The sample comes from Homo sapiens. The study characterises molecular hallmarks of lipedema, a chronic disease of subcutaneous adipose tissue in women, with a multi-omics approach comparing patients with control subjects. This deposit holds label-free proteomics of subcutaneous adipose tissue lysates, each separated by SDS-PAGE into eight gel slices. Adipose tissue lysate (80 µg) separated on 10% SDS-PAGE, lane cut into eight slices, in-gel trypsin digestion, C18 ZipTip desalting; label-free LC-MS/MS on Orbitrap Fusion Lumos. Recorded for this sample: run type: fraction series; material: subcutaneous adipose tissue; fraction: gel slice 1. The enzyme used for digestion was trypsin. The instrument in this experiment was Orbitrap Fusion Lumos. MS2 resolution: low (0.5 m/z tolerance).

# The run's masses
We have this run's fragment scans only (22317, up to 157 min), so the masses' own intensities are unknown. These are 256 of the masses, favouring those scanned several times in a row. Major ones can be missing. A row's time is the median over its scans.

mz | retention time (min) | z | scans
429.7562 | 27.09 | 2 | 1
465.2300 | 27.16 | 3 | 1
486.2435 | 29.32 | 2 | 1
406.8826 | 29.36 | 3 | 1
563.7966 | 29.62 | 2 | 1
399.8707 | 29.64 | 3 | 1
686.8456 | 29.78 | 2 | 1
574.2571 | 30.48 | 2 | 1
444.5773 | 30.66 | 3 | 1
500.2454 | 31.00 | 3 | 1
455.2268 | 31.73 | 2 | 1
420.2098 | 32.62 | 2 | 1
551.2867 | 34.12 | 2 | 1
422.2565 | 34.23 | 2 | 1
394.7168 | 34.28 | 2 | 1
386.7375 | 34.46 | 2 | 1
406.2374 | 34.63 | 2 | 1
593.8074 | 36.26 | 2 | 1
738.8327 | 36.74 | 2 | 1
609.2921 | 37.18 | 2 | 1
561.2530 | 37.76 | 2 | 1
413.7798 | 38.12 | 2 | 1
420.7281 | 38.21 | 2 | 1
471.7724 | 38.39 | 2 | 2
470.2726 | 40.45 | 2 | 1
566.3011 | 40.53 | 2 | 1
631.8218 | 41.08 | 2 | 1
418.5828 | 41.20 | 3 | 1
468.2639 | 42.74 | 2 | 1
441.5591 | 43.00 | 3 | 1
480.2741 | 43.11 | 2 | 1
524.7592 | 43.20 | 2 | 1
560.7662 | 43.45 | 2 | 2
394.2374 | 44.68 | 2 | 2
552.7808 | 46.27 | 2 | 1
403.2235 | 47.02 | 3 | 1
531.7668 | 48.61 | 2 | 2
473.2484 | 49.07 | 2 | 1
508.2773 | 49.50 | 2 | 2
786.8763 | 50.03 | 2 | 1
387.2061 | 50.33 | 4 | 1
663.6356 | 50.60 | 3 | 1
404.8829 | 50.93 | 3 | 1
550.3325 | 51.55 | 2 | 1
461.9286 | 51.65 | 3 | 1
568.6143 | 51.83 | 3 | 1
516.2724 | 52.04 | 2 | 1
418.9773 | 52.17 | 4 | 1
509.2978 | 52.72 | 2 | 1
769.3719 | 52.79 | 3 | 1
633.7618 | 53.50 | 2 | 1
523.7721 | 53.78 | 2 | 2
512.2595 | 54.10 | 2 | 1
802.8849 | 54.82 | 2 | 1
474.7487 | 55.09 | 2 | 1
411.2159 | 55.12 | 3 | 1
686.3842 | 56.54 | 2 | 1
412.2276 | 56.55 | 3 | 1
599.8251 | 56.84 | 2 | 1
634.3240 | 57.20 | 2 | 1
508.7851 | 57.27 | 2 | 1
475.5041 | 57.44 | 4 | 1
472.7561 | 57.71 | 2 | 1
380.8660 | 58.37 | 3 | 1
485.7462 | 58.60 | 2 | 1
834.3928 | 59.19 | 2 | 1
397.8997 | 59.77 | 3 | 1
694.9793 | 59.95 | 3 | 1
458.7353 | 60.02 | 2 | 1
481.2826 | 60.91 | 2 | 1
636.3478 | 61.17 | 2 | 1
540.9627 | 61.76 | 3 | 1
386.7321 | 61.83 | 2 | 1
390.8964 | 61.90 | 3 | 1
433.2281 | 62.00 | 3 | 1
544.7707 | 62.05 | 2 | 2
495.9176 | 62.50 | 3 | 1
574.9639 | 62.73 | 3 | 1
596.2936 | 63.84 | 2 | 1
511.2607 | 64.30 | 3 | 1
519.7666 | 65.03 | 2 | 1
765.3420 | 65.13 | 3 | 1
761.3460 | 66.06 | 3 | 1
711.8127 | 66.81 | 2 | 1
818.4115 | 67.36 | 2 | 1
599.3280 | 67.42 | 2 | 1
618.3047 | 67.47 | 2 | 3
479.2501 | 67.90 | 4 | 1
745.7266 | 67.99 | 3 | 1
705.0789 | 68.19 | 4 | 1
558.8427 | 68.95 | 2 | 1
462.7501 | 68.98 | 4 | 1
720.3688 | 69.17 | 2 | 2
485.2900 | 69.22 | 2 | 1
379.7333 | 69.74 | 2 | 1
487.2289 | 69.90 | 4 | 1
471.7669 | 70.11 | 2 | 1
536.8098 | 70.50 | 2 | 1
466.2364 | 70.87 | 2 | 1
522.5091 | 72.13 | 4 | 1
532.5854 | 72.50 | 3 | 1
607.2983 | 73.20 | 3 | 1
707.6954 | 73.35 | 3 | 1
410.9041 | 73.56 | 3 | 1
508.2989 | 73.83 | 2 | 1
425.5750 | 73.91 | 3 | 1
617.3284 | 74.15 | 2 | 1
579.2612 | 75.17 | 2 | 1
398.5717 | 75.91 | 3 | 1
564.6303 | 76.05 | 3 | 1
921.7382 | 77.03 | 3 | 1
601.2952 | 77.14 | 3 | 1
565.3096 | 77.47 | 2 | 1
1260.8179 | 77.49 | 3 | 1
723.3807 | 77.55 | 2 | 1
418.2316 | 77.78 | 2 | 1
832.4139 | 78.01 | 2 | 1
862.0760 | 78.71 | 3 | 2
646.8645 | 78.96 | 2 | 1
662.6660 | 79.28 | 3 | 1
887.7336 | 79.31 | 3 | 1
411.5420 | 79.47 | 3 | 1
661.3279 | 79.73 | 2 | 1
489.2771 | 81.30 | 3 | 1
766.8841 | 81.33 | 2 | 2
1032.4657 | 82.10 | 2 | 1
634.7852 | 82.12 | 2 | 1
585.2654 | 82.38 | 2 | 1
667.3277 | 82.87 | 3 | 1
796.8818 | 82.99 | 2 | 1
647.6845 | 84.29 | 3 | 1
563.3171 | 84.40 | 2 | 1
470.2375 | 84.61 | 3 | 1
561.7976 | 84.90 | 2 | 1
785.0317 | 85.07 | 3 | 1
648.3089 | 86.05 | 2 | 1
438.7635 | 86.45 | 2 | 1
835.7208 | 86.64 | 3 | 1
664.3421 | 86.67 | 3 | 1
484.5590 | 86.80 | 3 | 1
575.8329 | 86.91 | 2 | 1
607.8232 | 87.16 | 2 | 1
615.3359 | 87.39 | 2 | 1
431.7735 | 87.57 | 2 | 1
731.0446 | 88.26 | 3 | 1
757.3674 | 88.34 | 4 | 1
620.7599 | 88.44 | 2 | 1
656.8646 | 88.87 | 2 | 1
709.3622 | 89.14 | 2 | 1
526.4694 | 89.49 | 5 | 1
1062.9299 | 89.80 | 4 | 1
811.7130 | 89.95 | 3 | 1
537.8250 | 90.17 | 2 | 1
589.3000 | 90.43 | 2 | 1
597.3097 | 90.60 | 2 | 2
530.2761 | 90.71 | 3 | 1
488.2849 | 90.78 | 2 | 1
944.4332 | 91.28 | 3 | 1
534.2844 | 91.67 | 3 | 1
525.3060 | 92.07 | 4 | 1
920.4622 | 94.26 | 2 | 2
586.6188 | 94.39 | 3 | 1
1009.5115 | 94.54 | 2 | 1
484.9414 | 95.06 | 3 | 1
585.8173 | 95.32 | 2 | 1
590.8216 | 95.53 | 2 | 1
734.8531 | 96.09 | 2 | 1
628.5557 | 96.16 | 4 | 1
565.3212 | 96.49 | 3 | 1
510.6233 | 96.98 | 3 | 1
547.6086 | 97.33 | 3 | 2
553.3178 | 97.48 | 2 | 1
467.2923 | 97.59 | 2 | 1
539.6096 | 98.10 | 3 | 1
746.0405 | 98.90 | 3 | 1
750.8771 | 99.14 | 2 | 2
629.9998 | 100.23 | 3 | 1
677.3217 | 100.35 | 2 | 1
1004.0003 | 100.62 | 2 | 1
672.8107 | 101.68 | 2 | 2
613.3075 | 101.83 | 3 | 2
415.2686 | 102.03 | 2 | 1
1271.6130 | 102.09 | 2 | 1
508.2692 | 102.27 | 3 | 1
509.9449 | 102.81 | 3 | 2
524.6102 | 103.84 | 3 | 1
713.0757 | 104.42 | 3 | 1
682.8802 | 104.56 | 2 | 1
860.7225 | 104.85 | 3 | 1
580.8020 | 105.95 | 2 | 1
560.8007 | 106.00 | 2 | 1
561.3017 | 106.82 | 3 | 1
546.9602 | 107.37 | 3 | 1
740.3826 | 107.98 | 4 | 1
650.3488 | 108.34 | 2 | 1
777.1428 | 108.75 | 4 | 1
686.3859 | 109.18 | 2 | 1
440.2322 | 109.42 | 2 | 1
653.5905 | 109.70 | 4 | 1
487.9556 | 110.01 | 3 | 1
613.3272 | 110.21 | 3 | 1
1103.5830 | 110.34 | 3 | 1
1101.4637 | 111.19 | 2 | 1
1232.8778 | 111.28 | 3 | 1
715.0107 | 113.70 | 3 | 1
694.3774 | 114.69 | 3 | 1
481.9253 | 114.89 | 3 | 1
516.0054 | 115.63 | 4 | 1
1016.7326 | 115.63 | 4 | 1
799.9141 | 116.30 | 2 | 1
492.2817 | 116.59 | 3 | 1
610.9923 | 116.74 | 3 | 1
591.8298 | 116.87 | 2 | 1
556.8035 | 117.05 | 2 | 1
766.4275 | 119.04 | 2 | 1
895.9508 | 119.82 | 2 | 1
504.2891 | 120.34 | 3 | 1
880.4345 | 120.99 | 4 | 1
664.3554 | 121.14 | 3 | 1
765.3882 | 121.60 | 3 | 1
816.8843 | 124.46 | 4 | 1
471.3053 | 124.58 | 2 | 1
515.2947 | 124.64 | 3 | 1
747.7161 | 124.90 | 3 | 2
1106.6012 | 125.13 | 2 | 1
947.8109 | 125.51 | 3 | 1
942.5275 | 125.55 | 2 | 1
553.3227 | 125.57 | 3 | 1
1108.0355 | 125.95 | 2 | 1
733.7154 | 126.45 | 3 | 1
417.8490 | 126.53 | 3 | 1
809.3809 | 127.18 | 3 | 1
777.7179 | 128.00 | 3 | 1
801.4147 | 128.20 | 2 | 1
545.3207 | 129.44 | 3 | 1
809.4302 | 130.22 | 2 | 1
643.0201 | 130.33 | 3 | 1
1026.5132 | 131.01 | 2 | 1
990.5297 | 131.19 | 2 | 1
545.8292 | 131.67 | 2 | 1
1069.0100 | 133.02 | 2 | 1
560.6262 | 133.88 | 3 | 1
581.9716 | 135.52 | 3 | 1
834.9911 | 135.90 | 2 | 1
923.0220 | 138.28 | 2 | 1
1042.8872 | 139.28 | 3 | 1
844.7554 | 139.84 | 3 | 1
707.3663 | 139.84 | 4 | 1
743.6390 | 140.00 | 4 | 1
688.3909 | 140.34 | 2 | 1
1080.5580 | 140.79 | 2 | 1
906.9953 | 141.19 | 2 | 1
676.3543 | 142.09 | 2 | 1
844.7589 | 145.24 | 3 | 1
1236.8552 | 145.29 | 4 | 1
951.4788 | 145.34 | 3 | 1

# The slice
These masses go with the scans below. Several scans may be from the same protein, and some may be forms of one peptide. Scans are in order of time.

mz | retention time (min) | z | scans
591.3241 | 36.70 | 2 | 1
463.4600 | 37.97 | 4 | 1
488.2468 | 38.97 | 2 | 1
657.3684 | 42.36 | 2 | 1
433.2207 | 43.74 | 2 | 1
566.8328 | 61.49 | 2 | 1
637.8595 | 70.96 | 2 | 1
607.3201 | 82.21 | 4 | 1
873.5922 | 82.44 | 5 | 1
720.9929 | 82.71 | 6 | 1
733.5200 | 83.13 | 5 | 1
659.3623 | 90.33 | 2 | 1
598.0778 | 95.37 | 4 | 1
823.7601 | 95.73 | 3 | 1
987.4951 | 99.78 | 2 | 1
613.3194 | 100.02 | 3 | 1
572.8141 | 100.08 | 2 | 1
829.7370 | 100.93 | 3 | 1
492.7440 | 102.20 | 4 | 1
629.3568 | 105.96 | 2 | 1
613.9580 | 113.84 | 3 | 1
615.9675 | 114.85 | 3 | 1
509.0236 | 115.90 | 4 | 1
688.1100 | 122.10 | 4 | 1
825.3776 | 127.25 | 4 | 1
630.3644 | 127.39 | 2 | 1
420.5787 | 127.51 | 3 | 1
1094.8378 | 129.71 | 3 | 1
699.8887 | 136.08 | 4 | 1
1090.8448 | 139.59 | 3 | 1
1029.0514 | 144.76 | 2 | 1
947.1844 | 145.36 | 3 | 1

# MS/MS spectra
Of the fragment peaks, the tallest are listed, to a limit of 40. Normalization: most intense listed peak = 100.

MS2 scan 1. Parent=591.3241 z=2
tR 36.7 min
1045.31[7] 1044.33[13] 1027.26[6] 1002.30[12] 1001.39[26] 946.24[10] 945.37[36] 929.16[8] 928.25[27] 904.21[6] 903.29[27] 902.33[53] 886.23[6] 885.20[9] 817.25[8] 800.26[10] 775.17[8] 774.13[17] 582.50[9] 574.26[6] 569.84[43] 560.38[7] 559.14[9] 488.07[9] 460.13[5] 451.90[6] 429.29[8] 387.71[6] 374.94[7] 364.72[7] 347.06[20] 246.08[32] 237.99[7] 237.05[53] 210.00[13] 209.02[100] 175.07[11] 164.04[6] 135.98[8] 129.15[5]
Candidate: HVQSK[Carbamyl]AIEAR - high, 90%
Source protein: Spectrin alpha chain, non-erythrocytic 1 (SPTAN1, Q13813)
Explained peaks: y1 = 175.07 | a2 = 209.02 | b2 = 237.05 | y2 = 246.08 | b3-H2O = 347.06 | y3 = 374.94 | b4 = 451.90 | y4 = 488.07 | y5 = 559.14 | parent-H2O(2+) = 582.50 | y7-NH3 = 800.26 | y7 = 817.25 | y8-NH3 = 928.25 | y8-NH3 isotope = 929.16 | y8 = 945.37 | y8 isotope = 946.24 | y9-NH3 = 1027.26 | y9 = 1044.33 | y9 isotope = 1045.31

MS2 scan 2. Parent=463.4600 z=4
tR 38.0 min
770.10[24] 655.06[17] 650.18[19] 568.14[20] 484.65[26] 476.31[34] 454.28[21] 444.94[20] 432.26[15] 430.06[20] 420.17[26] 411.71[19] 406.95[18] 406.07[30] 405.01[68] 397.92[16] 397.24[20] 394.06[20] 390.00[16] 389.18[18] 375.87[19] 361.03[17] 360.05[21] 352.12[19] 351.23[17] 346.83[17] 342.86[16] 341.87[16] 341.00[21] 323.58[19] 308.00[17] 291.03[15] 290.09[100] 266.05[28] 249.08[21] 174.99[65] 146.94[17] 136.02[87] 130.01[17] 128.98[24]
Candidate: HQQHK[Carbamyl]HEIDSYDDR - high, 85%; else none of these - very low, 15%
Source protein: Spectrin alpha chain, erythrocytic 1 (SPTA1, P02549)
Explained peaks: immonium Y = 136.02 | y1 = 174.99 | b2 = 266.05 | y2 = 290.09 | b3 = 394.06 | y3 = 405.01 | b6(2+) = 420.17 | b7(2+) = 484.65 | y4 = 568.14 | y5 = 655.06 | y6 = 770.10

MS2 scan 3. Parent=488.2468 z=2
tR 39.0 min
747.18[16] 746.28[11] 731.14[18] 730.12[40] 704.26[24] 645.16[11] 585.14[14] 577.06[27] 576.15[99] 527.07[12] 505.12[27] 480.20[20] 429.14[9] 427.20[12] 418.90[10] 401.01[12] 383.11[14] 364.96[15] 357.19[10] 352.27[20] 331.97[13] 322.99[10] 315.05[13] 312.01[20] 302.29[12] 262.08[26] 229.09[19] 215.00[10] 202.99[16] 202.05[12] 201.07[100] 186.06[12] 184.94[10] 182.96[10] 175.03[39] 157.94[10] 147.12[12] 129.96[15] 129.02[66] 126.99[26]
Candidate: DLK[Carbamyl]ANESR - high, 90%
Source protein: Spectrin alpha chain, non-erythrocytic 1 (SPTAN1, Q13813)
Explained peaks: y1-NH3 = 157.94 | y1 = 175.03 | a2 = 201.07 | b2 = 229.09 | y2 = 262.08 | b3-NH3 = 383.11 | y4 = 505.12 | y5 = 576.15 | y5 isotope = 577.06 | b5 = 585.14 | y6 = 747.18

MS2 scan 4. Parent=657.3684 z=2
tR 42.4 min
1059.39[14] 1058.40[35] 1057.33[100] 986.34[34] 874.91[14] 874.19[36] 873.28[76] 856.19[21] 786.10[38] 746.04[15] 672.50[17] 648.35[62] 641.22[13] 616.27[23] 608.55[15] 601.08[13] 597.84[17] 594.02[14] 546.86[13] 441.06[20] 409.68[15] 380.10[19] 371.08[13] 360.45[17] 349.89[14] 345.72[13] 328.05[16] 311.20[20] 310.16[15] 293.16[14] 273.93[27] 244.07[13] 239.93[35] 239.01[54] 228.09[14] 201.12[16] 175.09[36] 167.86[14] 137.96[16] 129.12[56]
Candidate: QKALSNAANLQR - very high, 99%
Source protein: Spectrin alpha chain, erythrocytic 1 (SPTA1, P02549)
Explained peaks: y1 = 175.09 | b2-H2O = 239.01 | b3-H2O = 310.16 | b3-NH3 = 311.20 | b3 = 328.05 | b4 = 441.06 | y5 = 601.08 | parent-H2O(2+) = 648.35 | y7 = 786.10 | y8-NH3 = 856.19 | y8 = 873.28 | y8 isotope = 874.19 | y9 = 986.34 | y10 = 1057.33 | y10 isotope = 1058.40

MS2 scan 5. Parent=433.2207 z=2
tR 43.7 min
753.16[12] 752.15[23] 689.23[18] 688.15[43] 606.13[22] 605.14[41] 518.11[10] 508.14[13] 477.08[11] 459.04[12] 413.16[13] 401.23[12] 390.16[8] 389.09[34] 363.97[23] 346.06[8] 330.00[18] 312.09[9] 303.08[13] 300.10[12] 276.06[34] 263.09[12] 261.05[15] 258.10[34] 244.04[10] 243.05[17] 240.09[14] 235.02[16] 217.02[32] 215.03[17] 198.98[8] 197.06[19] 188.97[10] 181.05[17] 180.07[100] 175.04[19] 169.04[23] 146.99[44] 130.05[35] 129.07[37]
Candidate: LM[Oxidation]SELEK - very high, 99%
Source protein: Spectrin alpha chain, erythrocytic 1 (SPTA1, P02549)
Explained peaks: y1-H2O = 129.07 | y1 = 146.99 | b2-H2O = 243.05 | b2 = 261.05 | y2 = 276.06 | y5(2+) = 303.08 | b3-H2O = 330.00 | y3 = 389.09 | y3 isotope = 390.16 | b4-H2O = 459.04 | b4 = 477.08 | y4 = 518.11 | y5 = 605.14 | y6 = 752.15 | y6 isotope = 753.16

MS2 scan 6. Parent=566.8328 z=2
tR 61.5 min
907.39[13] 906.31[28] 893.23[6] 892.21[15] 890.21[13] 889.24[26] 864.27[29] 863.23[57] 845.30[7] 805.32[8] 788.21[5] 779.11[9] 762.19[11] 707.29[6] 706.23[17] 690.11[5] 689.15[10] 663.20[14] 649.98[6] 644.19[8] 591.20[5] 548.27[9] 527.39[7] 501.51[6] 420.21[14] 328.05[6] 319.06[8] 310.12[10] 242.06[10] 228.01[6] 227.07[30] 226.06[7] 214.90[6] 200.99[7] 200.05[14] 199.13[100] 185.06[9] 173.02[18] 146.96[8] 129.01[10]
Candidate: IITVDK[Carbamyl]TATK - high, 90%
Source protein: Spectrin alpha chain, erythrocytic 1 (SPTA1, P02549)
Explained peaks: y1-H2O = 129.01 | y1 = 146.96 | a2 = 199.13 | b2 = 227.07 | b3-H2O = 310.12 | y3 = 319.06 | b3 = 328.05 | y4 = 420.21 | y5 = 591.20 | y6-NH3 = 689.15 | y6-NH3 isotope = 690.11 | y6 = 706.23 | y6 isotope = 707.29 | y7-NH3 = 788.21 | y7 = 805.32 | y8 = 906.31 | y8 isotope = 907.39

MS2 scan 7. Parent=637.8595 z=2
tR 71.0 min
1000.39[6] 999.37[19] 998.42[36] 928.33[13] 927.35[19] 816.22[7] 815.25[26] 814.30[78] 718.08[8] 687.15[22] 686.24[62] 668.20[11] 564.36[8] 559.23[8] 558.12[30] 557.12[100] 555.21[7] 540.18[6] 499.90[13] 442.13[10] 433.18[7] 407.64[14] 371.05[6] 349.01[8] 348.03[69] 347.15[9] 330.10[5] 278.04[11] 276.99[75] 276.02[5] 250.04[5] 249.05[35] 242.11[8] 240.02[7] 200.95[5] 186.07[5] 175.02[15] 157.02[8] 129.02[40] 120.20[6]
Candidate: FEALKEPLATR - very high, 99%
Source protein: Spectrin alpha chain, erythrocytic 1 (SPTA1, P02549)
Explained peaks: y1-H2O = 157.02 | y1 = 175.02 | a2 = 249.05 | y2 = 276.02 | b2 = 276.99 | y3 = 347.15 | b3 = 348.03 | y7(2+) = 407.64 | a4 = 433.18 | y4-H2O = 442.13 | y9(2+) = 499.90 | y5-NH3 = 540.18 | y10-H2O(2+) = 555.21 | y5 = 557.12 | y5 isotope = 558.12 | y10(2+) = 564.36 | y6-H2O = 668.20 | y6 = 686.24 | y6 isotope = 687.15 | b6 = 718.08 | y7 = 814.30 | y8 = 927.35 | y9 = 998.42

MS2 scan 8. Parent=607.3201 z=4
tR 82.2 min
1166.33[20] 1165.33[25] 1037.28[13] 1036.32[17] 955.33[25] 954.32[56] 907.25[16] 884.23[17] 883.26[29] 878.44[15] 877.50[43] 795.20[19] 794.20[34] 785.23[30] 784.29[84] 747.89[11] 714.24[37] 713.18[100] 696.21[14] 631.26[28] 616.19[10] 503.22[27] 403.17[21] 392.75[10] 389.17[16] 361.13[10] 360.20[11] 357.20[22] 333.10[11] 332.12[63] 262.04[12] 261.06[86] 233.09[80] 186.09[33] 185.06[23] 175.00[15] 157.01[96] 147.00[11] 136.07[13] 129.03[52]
Candidate: ALSSEGKPYVTKEELYQNLTR - very high, 99%
Source protein: Spectrin alpha chain, non-erythrocytic 1 (SPTAN1, Q13813)
Explained peaks: immonium Y = 136.07 | a2 or y1-H2O = 157.01 | y1 = 175.00 | b2 = 185.06 | y3 = 389.17 | y4 = 503.22 | y5 = 631.26 | b13(2+) = 696.21 | y12(2+) or y19(3+) = 747.89 | y6 = 794.20 | y6 isotope = 795.20 | y14(2+) = 877.50 | y7 = 907.25 | y8 = 1036.32 | y8 isotope = 1037.28 | y9 = 1165.33 | y9 isotope = 1166.33

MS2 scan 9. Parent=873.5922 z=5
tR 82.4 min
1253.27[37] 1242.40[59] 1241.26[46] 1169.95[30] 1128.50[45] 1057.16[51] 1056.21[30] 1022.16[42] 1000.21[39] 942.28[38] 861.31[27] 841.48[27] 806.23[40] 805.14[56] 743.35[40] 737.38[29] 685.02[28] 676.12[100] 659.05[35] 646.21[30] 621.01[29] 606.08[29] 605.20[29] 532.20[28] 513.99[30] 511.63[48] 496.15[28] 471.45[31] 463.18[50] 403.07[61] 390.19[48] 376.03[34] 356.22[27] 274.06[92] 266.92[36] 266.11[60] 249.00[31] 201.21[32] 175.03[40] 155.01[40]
Candidate: none found

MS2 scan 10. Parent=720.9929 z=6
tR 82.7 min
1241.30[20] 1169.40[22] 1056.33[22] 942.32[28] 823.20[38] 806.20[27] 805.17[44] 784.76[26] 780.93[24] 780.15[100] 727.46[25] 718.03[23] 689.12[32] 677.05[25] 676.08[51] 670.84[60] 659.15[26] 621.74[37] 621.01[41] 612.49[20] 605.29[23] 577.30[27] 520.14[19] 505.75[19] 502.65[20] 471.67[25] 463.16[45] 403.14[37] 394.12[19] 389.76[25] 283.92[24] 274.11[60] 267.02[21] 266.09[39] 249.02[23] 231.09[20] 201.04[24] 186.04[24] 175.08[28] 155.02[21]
Against scan 2, the neutral mass is about 2470.10 Da heavier. Shared peaks include that scan's b2, b3 and y1.
Candidate: HQQHKHEIDSYDDRFQSADETGQDLVNANHEASDEVR - very high, 99%
Source protein: Spectrin alpha chain, erythrocytic 1 (SPTA1, P02549)
Explained peaks: y1 = 175.08 | b2-NH3 = 249.02 | b2 = 266.09 | y2 = 274.11 | b3 = 394.12 | y3 = 403.14 | b7(2+) = 463.16 | y8(2+) = 471.67 | b9(2+) = 577.30 | y5 = 605.29 | b10(2+) = 621.01 | y11(2+) = 621.74 | b5 = 659.15 | y12(2+) = 670.84 | y6 = 676.08 | y6 isotope = 677.05 | y13(2+) = 727.46 | b19(3+) = 780.15 | y14(2+) = 784.76 | y7 = 805.17 | y7 isotope = 806.20 | b20(3+) = 823.20 | y8 = 942.32 | y9 = 1056.33 | b19(2+) = 1169.40

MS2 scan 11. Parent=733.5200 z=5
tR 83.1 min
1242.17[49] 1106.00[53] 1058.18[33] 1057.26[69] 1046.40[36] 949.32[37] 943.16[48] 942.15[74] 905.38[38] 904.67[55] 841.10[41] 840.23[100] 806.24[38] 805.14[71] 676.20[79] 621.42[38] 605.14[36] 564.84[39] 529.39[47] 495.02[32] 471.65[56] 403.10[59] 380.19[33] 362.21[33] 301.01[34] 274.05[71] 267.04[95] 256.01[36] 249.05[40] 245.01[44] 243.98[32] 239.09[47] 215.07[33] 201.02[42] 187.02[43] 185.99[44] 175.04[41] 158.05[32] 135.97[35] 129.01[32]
Candidate: HEIDSYDDRFQSADETGQDLVNAN[Deamidated]HEASDEVR - low, 45%; else HEIDSYDDRFQ[Deamidated]SADETGQDLVNANHEASDEVR - very low, 15%; else HEIDSYDDRFQSADETGQ[Deamidated]DLVNANHEASDEVR - very low, 10%; else none of these - very low, 30%
Source protein: Spectrin alpha chain, erythrocytic 1 (SPTA1, P02549), if the peptide is right
Explained peaks, assuming the first: immonium Y = 135.97 | y1 = 175.04 | a2 = 239.09 | y2-H2O = 256.01 | b2 = 267.04 | y2 = 274.05 | b3 = 380.19 | y3 = 403.10 | b4 = 495.02 | y10(2+) = 564.84 | y5 = 605.14 | y6 = 676.20 | y7 = 805.14 | y7 isotope = 806.24 | b14(2+) = 840.23 | b15(2+) = 904.67 | y8 = 942.15 | y8 isotope = 943.16 | y9 = 1057.26 | y9 isotope = 1058.18 | y11 = 1242.17

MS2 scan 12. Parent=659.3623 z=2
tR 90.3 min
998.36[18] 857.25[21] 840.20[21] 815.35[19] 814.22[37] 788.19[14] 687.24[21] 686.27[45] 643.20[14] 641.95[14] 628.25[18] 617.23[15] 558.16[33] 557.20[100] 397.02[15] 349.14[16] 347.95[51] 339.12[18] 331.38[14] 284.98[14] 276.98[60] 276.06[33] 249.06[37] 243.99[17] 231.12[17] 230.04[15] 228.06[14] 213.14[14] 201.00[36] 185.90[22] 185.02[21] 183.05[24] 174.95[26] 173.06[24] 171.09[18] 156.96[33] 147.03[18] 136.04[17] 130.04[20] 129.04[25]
Relative to scan 7, the neutral mass is about 43.01 Da heavier. The peaks in common include scan 7's b2, b3, y1, y2, y5 and y6. Moved by the same mass: scan 7's y7 to 857.25.
Candidate: FEALK[Carbamyl]EPLATR - high, 90%
Source protein: Spectrin alpha chain, erythrocytic 1 (SPTA1, P02549)
Explained peaks: y1-H2O = 156.96 | y1 = 174.95 | a2 = 249.06 | y2 = 276.06 | b2 = 276.98 | b3 = 347.95 | y5 = 557.20 | y5 isotope = 558.16 | y6 = 686.27 | y6 isotope = 687.24 | y7 = 857.25

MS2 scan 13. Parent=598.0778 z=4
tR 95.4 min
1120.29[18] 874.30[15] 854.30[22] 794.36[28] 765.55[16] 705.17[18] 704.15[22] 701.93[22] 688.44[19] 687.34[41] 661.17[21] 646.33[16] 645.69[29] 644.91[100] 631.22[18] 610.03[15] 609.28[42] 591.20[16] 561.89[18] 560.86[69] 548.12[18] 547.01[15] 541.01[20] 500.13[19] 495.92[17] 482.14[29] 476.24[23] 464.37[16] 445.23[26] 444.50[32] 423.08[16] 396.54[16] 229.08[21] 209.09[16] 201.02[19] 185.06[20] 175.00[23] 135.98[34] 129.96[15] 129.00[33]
Candidate: RLEAELAAHEPAIQGVLDTGK[Carbamyl]K - moderate, 80%; else RLEAELAAHEPAIQGVLDTGKK[Carbamyl] - very low, 10%
Source protein: Spectrin alpha chain, non-erythrocytic 1 (SPTAN1, Q13813)
Explained peaks, assuming the first: a1 or y1-H2O = 129.00 | b2(2+) = 135.98 | y4 = 476.24 | b10(2+) = 560.86 | y5 = 591.20 | b11(2+) = 609.28 | b12(2+) = 644.91 | y6-NH3 = 687.34 | y6-NH3 isotope = 688.44 | y6 = 704.15 | b14(2+) = 765.55 | b15(2+) = 794.36 | b8 = 854.30 | b10 = 1120.29

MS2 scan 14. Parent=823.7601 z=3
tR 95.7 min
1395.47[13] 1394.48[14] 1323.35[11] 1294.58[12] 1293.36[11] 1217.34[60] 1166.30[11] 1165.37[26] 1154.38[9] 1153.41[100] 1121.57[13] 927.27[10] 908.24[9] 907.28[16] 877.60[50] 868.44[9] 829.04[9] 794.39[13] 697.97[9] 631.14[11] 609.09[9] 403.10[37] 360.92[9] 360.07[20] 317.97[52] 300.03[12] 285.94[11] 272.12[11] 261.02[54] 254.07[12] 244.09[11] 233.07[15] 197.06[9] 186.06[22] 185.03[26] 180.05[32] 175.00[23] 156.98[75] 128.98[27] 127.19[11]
Compared with scan 8, the neutral mass is about 43.01 Da heavier. The peaks in common include scan 8's b2, y1, y5, y6, y7, y9 and y14(2+).
Candidate: ALSSEGK[Carbamyl]PYVTKEELYQNLTR - high, 85%; else none of these - very low, 15%
Source protein: Spectrin alpha chain, non-erythrocytic 1 (SPTAN1, Q13813)
Explained peaks: a2 = 156.98 | y1 = 175.00 | b4(2+) = 180.05 | b2 = 185.03 | a3 = 244.09 | b3-H2O = 254.07 | b3 = 272.12 | y5 = 631.14 | y11(2+) = 697.97 | y6 = 794.39 | y13(2+) = 829.04 | y14-H2O(2+) = 868.44 | y14(2+) = 877.60 | y7 = 907.28 | y7 isotope = 908.24 | y9 = 1165.37 | y9 isotope = 1166.30 | y10 = 1293.36 | y11 = 1394.48 | y11 isotope = 1395.47

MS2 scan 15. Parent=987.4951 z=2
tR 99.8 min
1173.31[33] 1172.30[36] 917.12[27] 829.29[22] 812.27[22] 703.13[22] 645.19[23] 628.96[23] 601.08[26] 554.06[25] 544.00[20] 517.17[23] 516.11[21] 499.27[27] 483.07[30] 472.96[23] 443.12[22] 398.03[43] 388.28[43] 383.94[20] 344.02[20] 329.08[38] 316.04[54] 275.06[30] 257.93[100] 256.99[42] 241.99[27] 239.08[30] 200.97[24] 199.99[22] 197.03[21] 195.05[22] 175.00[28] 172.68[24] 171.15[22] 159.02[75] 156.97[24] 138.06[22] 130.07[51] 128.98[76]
Candidate: KAENTGVELDDVWELQK - very high, 99%
Source protein: Spectrin alpha chain, erythrocytic 1 (SPTA1, P02549)
Explained peaks: y1-H2O = 128.98 | immonium W = 159.02 | b2 = 199.99 | y2-H2O = 256.99 | y2 = 275.06 | b3 = 329.08 | y3 = 388.28 | b4 = 443.12 | y4-H2O = 499.27 | a5 = 516.11 | y4 = 517.17 | b5 = 544.00 | b6 = 601.08 | y5 = 703.13 | b8-NH3 = 812.27 | b8 = 829.29 | y7 = 917.12 | b11 = 1172.30 | b11 isotope = 1173.31

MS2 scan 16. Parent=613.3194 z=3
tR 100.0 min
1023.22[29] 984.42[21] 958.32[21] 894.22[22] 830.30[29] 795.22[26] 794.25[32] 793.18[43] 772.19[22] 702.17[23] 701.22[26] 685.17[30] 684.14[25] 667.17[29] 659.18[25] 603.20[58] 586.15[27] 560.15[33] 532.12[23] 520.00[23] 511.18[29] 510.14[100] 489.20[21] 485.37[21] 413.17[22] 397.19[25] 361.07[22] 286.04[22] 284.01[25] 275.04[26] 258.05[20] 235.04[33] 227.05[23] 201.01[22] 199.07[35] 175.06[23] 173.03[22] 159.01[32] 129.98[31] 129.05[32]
Candidate: KFEDFQVELVAK[Carbamyl]EGR - high, 90%
Source protein: Spectrin alpha chain, erythrocytic 1 (SPTA1, P02549)
Explained peaks: y1 = 175.06 | b2-H2O = 258.05 | y3 = 361.07 | b4 = 520.00 | y4 = 532.12 | y10(2+) or y5-NH3 = 586.15 | y5 = 603.20 | b5 = 667.17 | y6-H2O = 684.14 | y6-NH3 = 685.17 | b7 = 894.22 | b8 = 1023.22

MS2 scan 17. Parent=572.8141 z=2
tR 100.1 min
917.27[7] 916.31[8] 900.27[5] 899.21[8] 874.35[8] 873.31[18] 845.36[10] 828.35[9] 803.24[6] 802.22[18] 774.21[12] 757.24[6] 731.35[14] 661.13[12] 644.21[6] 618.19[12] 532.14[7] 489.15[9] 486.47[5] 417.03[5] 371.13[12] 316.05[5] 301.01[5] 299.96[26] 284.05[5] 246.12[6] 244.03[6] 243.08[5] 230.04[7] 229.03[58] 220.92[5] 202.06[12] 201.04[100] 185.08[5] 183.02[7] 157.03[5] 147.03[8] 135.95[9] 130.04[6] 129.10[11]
Candidate: DLAALEDK[Carbamyl]VK - high, 90%
Source protein: Spectrin alpha chain, non-erythrocytic 1 (SPTAN1, Q13813)
Explained peaks: y1 = 147.03 | a2 = 201.04 | b2 = 229.03 | y2 = 246.12 | b3 = 299.96 | b4 = 371.13 | y3 = 417.03 | y4 = 532.14 | y5-NH3 = 644.21 | y5 = 661.13 | y6-NH3 = 757.24 | y6 = 774.21 | y7-NH3 = 828.35 | y7 = 845.36 | b8 = 899.21 | b8 isotope = 900.27 | y8 = 916.31

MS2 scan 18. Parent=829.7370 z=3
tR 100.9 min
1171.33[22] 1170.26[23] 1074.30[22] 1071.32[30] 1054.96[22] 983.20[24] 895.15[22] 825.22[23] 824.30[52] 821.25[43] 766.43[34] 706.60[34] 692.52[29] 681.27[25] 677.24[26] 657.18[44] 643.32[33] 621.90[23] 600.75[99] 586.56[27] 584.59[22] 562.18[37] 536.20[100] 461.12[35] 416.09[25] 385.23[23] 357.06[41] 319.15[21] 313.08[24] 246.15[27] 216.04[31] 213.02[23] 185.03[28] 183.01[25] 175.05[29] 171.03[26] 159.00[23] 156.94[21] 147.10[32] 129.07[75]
Candidate: LKDLN[Deamidated]SQADSLMTSSAFDTSQVK - low, 40%; else LKDLNSQ[Deamidated]ADSLMTSSAFDTSQVK - very low, 30%; else none of these - very low, 30%
Source protein: Spectrin alpha chain, non-erythrocytic 1 (SPTAN1, Q13813), if the peptide is right
Explained peaks, assuming the first: y1-H2O = 129.07 | y1 = 147.10 | y2 = 246.15 | b3 = 357.06 | y4 = 461.12 | y5 = 562.18 | b11-H2O(2+) = 584.59 | y6 = 677.24 | y7 = 824.30 | y7 isotope = 825.22

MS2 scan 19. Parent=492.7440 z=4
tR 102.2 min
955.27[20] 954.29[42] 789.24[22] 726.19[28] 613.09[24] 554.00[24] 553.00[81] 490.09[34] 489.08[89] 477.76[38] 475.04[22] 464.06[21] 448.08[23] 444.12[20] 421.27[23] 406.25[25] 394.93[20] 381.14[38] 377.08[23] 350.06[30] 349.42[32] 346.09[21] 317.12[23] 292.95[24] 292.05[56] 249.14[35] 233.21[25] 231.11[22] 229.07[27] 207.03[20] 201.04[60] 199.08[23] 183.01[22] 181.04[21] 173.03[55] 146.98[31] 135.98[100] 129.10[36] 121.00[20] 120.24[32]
Candidate: KHEAFLLDLNSFGDSM[Oxidation]K - very high, 99%
Source protein: Spectrin alpha chain, erythrocytic 1 (SPTA1, P02549)
Explained peaks: y1 = 146.98 | b3-H2O = 377.08 | y3 = 381.14 | b3 = 394.93 | b4-H2O = 448.08 | b8(2+) = 477.76 | y5 = 553.00 | y5 isotope = 554.00 | b5 = 613.09 | b6 = 726.19 | b8 = 954.29 | b8 isotope = 955.27

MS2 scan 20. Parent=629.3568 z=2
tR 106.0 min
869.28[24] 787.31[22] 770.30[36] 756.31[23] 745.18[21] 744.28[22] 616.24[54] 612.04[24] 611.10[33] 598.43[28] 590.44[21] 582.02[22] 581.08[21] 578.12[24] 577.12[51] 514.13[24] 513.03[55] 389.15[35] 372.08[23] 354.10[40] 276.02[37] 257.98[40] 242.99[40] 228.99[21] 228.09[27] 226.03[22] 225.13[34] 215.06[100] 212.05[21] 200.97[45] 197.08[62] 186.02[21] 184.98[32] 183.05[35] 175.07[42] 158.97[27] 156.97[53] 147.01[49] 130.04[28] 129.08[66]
Candidate: ELEVK[Carbamyl]NLLEK - high, 90%
Source protein: Laminin subunit gamma-1 (LAMC1, P11047)
Explained peaks: y1-H2O = 129.08 | y1 = 147.01 | a2 = 215.06 | b2 = 242.99 | y2 = 276.02 | b3-H2O = 354.10 | b3 = 372.08 | y3 = 389.15 | y5 = 616.24 | b6 = 756.31 | y6 = 787.31 | b7 = 869.28

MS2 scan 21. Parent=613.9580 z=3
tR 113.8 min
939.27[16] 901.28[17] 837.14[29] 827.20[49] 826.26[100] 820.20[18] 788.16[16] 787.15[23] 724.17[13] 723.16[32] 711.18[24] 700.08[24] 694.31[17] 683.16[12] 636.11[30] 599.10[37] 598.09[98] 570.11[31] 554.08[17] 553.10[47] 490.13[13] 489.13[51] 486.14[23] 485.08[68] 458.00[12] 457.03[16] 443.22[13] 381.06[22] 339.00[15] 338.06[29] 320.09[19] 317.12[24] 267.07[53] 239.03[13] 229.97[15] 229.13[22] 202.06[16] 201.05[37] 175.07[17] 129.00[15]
Against scan 19, this peptide measures about 128.09 Da lighter. Recurring here: that scan's y3 and y5. Moved by the same mass: that scan's b3 to 267.07 (b2 here), b5 to 485.08 (b4 here), b6 to 598.09 (b5 here), b8 to 826.26 (b7 here).
Candidate: HEAFLLDLNSFGDSM[Oxidation]K - very high, 99%
Source protein: Spectrin alpha chain, erythrocytic 1 (SPTA1, P02549)
Explained peaks: y1-H2O = 129.00 | a2 = 239.03 | b2 = 267.07 | b3-H2O = 320.09 | b3 = 338.06 | y3 = 381.06 | b4 = 485.08 | b4 isotope = 486.14 | y5 = 553.10 | y5 isotope = 554.08 | b5 = 598.09 | b5 isotope = 599.10 | y6-NH3 = 683.16 | y6 = 700.08 | b6 = 711.18 | y7 = 787.15 | b7 = 826.26 | b7 isotope = 827.20 | y8 = 901.28 | b8 = 939.27

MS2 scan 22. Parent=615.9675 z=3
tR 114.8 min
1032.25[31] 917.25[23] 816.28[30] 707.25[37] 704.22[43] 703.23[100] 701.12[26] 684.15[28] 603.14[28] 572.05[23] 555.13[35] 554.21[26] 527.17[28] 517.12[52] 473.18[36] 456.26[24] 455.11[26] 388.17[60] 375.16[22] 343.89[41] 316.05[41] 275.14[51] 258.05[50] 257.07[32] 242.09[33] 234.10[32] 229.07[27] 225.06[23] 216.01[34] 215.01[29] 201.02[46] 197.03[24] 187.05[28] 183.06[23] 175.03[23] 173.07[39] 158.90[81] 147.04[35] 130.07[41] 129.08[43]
Relative to scan 15, this peptide measures about 128.09 Da lighter. Recurring here: scan 15's y2, y3 and y5. Shifted by that mass: scan 15's b3 to 201.02 (b2 here), b6 to 473.18 (b5 here), b8 to 701.12 (b7 here).
Candidate: AENTGVELDDVWELQK - very high, 99%
Source protein: Spectrin alpha chain, erythrocytic 1 (SPTA1, P02549)
Explained peaks: y1-H2O = 129.08 | y1 = 147.04 | immonium W = 158.90 | a2 = 173.07 | b2-H2O = 183.06 | b2 = 201.02 | y2-H2O = 257.07 | y2 = 275.14 | y3 = 388.17 | b5-H2O = 455.11 | b5 = 473.18 | y4 or y8(2+) = 517.12 | b6-H2O = 554.21 | b6-NH3 = 555.13 | b11(2+) or b6 = 572.05 | b7-NH3 = 684.15 | b7 = 701.12 | y5 = 703.23 | y5 isotope = 704.22

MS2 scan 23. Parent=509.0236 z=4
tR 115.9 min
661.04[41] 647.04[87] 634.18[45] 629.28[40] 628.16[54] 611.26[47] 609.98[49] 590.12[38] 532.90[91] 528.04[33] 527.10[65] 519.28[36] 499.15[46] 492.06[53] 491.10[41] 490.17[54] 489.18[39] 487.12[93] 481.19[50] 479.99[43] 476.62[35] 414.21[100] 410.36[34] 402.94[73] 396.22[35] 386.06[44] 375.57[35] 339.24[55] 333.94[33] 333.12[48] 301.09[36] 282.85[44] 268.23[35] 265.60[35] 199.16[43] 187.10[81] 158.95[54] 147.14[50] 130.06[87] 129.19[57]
Candidate: KGDILTLLN[Deamidated]STNKDWWK - high, 85%; else KGDILTLLNSTN[Deamidated]KDWWK - very low, 10%
Source protein: Spectrin alpha chain, non-erythrocytic 1 (SPTAN1, Q13813)
Explained peaks, assuming the first: y1 = 147.14 | immonium W = 158.95 | b3 = 301.09 | y2 = 333.12 | b4 = 414.21 | y3 = 519.28 | b5 = 527.10 | y8(2+) = 532.90 | y9(2+) = 590.12 | b6 = 628.16 | y4 = 634.18 | y10(2+) = 647.04

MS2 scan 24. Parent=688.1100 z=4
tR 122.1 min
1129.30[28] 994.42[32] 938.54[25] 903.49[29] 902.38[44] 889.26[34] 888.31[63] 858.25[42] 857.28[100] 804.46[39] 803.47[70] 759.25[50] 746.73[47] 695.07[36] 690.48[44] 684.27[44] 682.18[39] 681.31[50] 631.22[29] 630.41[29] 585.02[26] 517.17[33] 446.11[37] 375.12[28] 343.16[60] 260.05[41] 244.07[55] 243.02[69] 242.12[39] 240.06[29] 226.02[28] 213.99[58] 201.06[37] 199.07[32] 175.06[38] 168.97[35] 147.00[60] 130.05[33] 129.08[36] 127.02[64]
Candidate: VNEVNQFAAK[Carbamyl]LIQEQHPEEELIK - moderate, 80%; else none of these - very low, 20%
Source protein: Spectrin alpha chain, non-erythrocytic 1 (SPTAN1, Q13813), if the peptide is right
Explained peaks: y1-H2O = 129.08 | y1 = 147.00 | b2 = 213.99 | y2-H2O = 242.12 | y2 = 260.05 | b3 = 343.16 | y5 = 631.22 | b6 = 684.27 | y11(2+) = 690.48 | y12(2+) = 746.73 | y13(2+) = 803.47 | y7 = 857.28 | y7 isotope = 858.25 | b8 = 902.38 | b8 isotope = 903.49 | y8 = 994.42

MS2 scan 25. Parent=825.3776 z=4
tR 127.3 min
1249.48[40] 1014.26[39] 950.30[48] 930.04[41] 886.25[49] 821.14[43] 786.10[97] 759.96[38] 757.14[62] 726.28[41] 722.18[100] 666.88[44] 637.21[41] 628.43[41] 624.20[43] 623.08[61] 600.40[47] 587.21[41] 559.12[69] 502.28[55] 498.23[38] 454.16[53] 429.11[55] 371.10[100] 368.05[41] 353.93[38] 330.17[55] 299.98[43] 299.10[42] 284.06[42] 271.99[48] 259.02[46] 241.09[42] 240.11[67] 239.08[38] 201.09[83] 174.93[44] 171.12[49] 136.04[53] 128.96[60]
Candidate: VAEDLESEGLMAEEVQAVQQQEVYGM[Oxidation]M[Oxidation]PR - high, 90%
Source protein: Spectrin alpha chain, non-erythrocytic 1 (SPTAN1, Q13813)
Explained peaks: immonium Y = 136.04 | y1 = 174.93 | y2 = 271.99 | b3 = 299.98 | y5 = 623.08 | y6 = 786.10 | y8 = 1014.26

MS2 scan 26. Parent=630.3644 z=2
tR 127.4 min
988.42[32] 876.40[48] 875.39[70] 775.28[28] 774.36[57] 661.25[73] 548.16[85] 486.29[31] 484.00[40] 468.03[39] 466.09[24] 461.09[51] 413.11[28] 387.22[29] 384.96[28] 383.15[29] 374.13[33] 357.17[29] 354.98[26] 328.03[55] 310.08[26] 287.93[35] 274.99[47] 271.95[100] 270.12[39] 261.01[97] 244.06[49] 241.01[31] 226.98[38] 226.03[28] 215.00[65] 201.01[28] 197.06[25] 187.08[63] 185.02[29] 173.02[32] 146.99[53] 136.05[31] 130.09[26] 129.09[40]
Candidate: GDVLTLLSSINK - very high, 99%
Source protein: Spectrin alpha chain, erythrocytic 1 (SPTA1, P02549)
Explained peaks: y1 = 146.99 | b2 = 173.02 | a3 = 244.06 | y2 = 261.01 | b3 = 271.95 | a4 or y3-NH3 = 357.17 | y3 = 374.13 | b4 = 384.96 | y4 = 461.09 | b5-H2O = 468.03 | y5 = 548.16 | y6 = 661.25 | y7 = 774.36 | y7 isotope = 775.28 | y8 = 875.39 | y8 isotope = 876.40 | y9 = 988.42

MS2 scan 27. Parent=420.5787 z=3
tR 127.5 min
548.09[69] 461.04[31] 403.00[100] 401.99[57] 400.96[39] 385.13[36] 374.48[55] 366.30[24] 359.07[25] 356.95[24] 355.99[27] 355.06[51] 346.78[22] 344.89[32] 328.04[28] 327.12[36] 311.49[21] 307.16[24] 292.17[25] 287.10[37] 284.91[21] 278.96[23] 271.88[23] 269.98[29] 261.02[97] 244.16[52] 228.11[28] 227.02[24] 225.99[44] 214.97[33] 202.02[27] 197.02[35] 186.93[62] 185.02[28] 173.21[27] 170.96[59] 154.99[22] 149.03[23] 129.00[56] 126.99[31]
Same neutral mass as scan 26, at another charge and at about the same time. Recurring here: scan 26's b3, b4, y2, y4 and y5.
Candidate: GDVLTLLSSINK - very high, 99%
Source protein: Spectrin alpha chain, erythrocytic 1 (SPTA1, P02549)
Explained peaks: y1-H2O = 129.00 | b2-H2O = 154.99 | y2 = 261.02 | b3 = 271.88 | b4 = 385.13 | y4 = 461.04 | y5 = 548.09

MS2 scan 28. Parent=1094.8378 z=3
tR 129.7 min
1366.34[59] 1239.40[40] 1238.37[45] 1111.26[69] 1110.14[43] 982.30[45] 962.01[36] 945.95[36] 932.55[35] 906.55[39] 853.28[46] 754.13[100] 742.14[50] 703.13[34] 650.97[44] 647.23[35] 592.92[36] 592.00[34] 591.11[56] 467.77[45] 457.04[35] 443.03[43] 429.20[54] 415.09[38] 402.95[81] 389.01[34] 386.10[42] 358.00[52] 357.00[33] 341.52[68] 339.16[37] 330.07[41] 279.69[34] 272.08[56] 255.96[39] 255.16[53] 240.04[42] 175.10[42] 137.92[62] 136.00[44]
Candidate: VAEDLESEGLM[Oxidation]AEEVQAVQQQEVYGMMPR - high, 90%
Source protein: Spectrin alpha chain, non-erythrocytic 1 (SPTAN1, Q13813)
Explained peaks: immonium Y = 136.00 | y1 = 175.10 | y2 = 272.08 | y3 = 402.95 | b4 = 415.09 | y5 = 591.11 | y6 = 754.13 | y7 = 853.28 | y8 = 982.30 | y9 = 1110.14 | y10 = 1238.37 | y10 isotope = 1239.40 | y11 = 1366.34

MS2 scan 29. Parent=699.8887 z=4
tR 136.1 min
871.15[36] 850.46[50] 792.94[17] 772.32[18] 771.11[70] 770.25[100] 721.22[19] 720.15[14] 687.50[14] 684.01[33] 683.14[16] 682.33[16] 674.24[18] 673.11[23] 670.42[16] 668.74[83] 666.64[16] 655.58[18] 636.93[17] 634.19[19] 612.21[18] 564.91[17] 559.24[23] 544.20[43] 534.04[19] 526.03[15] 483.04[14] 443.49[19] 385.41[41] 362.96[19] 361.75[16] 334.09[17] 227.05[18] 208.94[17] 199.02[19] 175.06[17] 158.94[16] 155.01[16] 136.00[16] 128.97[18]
Candidate: LRDINKVADDLLFEGLLTPEGAQIR - very high, 99%
Source protein: Spectrin alpha chain, erythrocytic 1 (SPTA1, P02549)
Explained peaks: y1 = 175.06 | y5 = 544.20 | b5 = 612.21 | y6 = 673.11 | b12(2+) = 684.01 | y7 = 770.25 | b15(2+) = 850.46 | y8 = 871.15

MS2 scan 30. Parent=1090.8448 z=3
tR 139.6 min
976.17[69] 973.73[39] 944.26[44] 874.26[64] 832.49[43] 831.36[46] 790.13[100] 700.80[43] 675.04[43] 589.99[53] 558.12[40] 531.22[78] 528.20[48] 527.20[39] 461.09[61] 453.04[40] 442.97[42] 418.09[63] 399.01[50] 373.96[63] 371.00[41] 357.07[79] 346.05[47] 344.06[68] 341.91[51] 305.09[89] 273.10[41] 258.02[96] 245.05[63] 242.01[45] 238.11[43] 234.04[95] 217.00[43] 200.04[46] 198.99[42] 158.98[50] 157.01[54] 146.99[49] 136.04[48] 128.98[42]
Candidate: no peptide assigned

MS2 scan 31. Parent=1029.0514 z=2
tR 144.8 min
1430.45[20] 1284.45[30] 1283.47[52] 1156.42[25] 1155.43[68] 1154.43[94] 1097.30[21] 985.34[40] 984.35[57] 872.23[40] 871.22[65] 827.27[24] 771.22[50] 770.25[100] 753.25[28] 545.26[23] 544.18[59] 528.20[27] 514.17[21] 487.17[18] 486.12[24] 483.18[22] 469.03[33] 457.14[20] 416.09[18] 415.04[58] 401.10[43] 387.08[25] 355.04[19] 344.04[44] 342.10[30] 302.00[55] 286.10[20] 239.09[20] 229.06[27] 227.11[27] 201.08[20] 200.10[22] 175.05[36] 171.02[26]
Relative to scan 29, this peptide measures about 739.44 Da lighter. Recurring here: that scan's y1, y5, y7 and y8.
Candidate: VADDLLFEGLLTPEGAQIR - very high, 99%
Source protein: Spectrin alpha chain, erythrocytic 1 (SPTA1, P02549)
Explained peaks: b2 = 171.02 | y1 = 175.05 | b3 = 286.10 | b4 = 401.10 | y4-H2O = 469.03 | a5 = 486.12 | b5 = 514.17 | y5 = 544.18 | y5 isotope = 545.26 | y7-NH3 = 753.25 | y7 = 770.25 | y7 isotope = 771.22 | y8 = 871.22 | y8 isotope = 872.23 | y9 = 984.35 | y9 isotope = 985.34 | y10 = 1097.30 | y11 = 1154.43 | y11 isotope = 1155.43 | y12 = 1283.47 | y12 isotope = 1284.45 | y13 = 1430.45

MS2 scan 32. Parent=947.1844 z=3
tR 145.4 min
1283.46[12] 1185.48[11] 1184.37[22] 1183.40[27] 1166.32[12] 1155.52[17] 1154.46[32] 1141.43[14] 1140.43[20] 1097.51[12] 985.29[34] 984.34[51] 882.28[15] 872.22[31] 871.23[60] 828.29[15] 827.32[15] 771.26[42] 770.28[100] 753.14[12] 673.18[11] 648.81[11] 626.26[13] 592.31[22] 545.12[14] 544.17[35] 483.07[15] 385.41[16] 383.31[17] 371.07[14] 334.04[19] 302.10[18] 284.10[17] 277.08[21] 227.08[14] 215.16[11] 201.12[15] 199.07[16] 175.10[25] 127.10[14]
Relative to scan 29, this peptide measures about 43.01 Da heavier. Shared peaks include that scan's y1, y5, y6, y7 and y8.
Candidate: LRDINK[Carbamyl]VADDLLFEGLLTPEGAQIR - moderate, 80%; else none of these - very low, 20%
Source protein: Spectrin alpha chain, erythrocytic 1 (SPTA1, P02549), if the peptide is right
Explained peaks: y1 = 175.10 | y5 = 544.17 | y5 isotope = 545.12 | b10(2+) = 592.31 | b11(2+) = 648.81 | y6 = 673.18 | y7-NH3 = 753.14 | y7 = 770.28 | y7 isotope = 771.26 | y8 = 871.23 | y8 isotope = 872.22 | b7 = 882.28 | y9 = 984.34 | y9 isotope = 985.29 | y10 = 1097.51 | y11 = 1154.46 | y11 isotope = 1155.52 | b10-NH3 = 1166.32 | b10 = 1183.40 | b10 isotope = 1184.37 | y12 = 1283.46

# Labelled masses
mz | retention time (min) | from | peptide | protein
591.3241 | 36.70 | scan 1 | HVQSK[Carbamyl]AIEAR | SPTAN1
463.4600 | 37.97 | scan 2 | HQQHK[Carbamyl]HEIDSYDDR | SPTA1
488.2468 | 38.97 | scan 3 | DLK[Carbamyl]ANESR | SPTAN1
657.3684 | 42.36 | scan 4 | QKALSNAANLQR | SPTA1
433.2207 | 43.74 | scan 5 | LM[Oxidation]SELEK | SPTA1
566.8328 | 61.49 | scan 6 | IITVDK[Carbamyl]TATK | SPTA1
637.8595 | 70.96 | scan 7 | FEALKEPLATR | SPTA1
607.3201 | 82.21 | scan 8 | ALSSEGKPYVTKEELYQNLTR | SPTAN1
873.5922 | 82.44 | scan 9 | unknown | -
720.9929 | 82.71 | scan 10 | HQQHKHEIDSYDDRFQSADETGQDLVNANHEASDEVR | SPTA1
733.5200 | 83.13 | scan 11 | HEIDSYDDRFQSADETGQDLVNAN[Deamidated]HEASDEVR (only a guess) | SPTA1, if the peptide is right
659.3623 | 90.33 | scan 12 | FEALK[Carbamyl]EPLATR | SPTA1
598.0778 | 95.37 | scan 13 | RLEAELAAHEPAIQGVLDTGK[Carbamyl]K (site uncertain) | SPTAN1
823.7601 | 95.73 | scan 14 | ALSSEGK[Carbamyl]PYVTKEELYQNLTR | SPTAN1
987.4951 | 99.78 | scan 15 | KAENTGVELDDVWELQK | SPTA1
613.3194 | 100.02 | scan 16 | KFEDFQVELVAK[Carbamyl]EGR | SPTA1
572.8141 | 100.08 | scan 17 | DLAALEDK[Carbamyl]VK | SPTAN1
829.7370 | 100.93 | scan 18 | LKDLN[Deamidated]SQADSLMTSSAFDTSQVK (only a guess) | SPTAN1, if the peptide is right
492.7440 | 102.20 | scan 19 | KHEAFLLDLNSFGDSM[Oxidation]K | SPTA1
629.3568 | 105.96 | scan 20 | ELEVK[Carbamyl]NLLEK | LAMC1
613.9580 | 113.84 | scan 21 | HEAFLLDLNSFGDSM[Oxidation]K | SPTA1
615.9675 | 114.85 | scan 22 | AENTGVELDDVWELQK | SPTA1
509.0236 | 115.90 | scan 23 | KGDILTLLN[Deamidated]STNKDWWK (site uncertain) | SPTAN1
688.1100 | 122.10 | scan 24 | VNEVNQFAAK[Carbamyl]LIQEQHPEEELIK (uncertain) | SPTAN1, if the peptide is right
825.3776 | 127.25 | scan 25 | VAEDLESEGLMAEEVQAVQQQEVYGM[Oxidation]M[Oxidation]PR | SPTAN1
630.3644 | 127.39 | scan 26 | GDVLTLLSSINK | SPTA1
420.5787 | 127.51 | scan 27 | GDVLTLLSSINK | SPTA1
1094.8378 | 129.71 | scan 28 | VAEDLESEGLM[Oxidation]AEEVQAVQQQEVYGMMPR | SPTAN1
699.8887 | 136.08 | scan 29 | LRDINKVADDLLFEGLLTPEGAQIR | SPTA1
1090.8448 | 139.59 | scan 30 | unknown | -
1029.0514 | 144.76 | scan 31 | VADDLLFEGLLTPEGAQIR | SPTA1
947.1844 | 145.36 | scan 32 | LRDINK[Carbamyl]VADDLLFEGLLTPEGAQIR (uncertain) | SPTA1, if the peptide is right

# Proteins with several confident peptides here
- Scans 1, 3, 8, 13, 14, 17, 23, 25 and 28: 7 peptides of Spectrin alpha chain, non-erythrocytic 1 (SPTAN1, Q13813). These scans cover residues 303-312, 990-1006, 1139-1146, 1153-1181, 1808-1829, 2048-2057 and 2415-2435 of its 2472 residues. Scans 18 and 24 may belong here too.
- Scans 2, 4, 5, 6, 7, 10, 12, 15, 16, 19, 21, 22, 26, 27, 29 and 31: 14 peptides of Spectrin alpha chain, erythrocytic 1 (SPTA1, P02549). These scans cover residues 107-113, 199-213, 257-268, 412-448, 532-541, 775-785, 940-956, 1001-1012, 1102-1118 and 1134-1158 of its 2419 residues. Scans 11 and 32 may belong here too.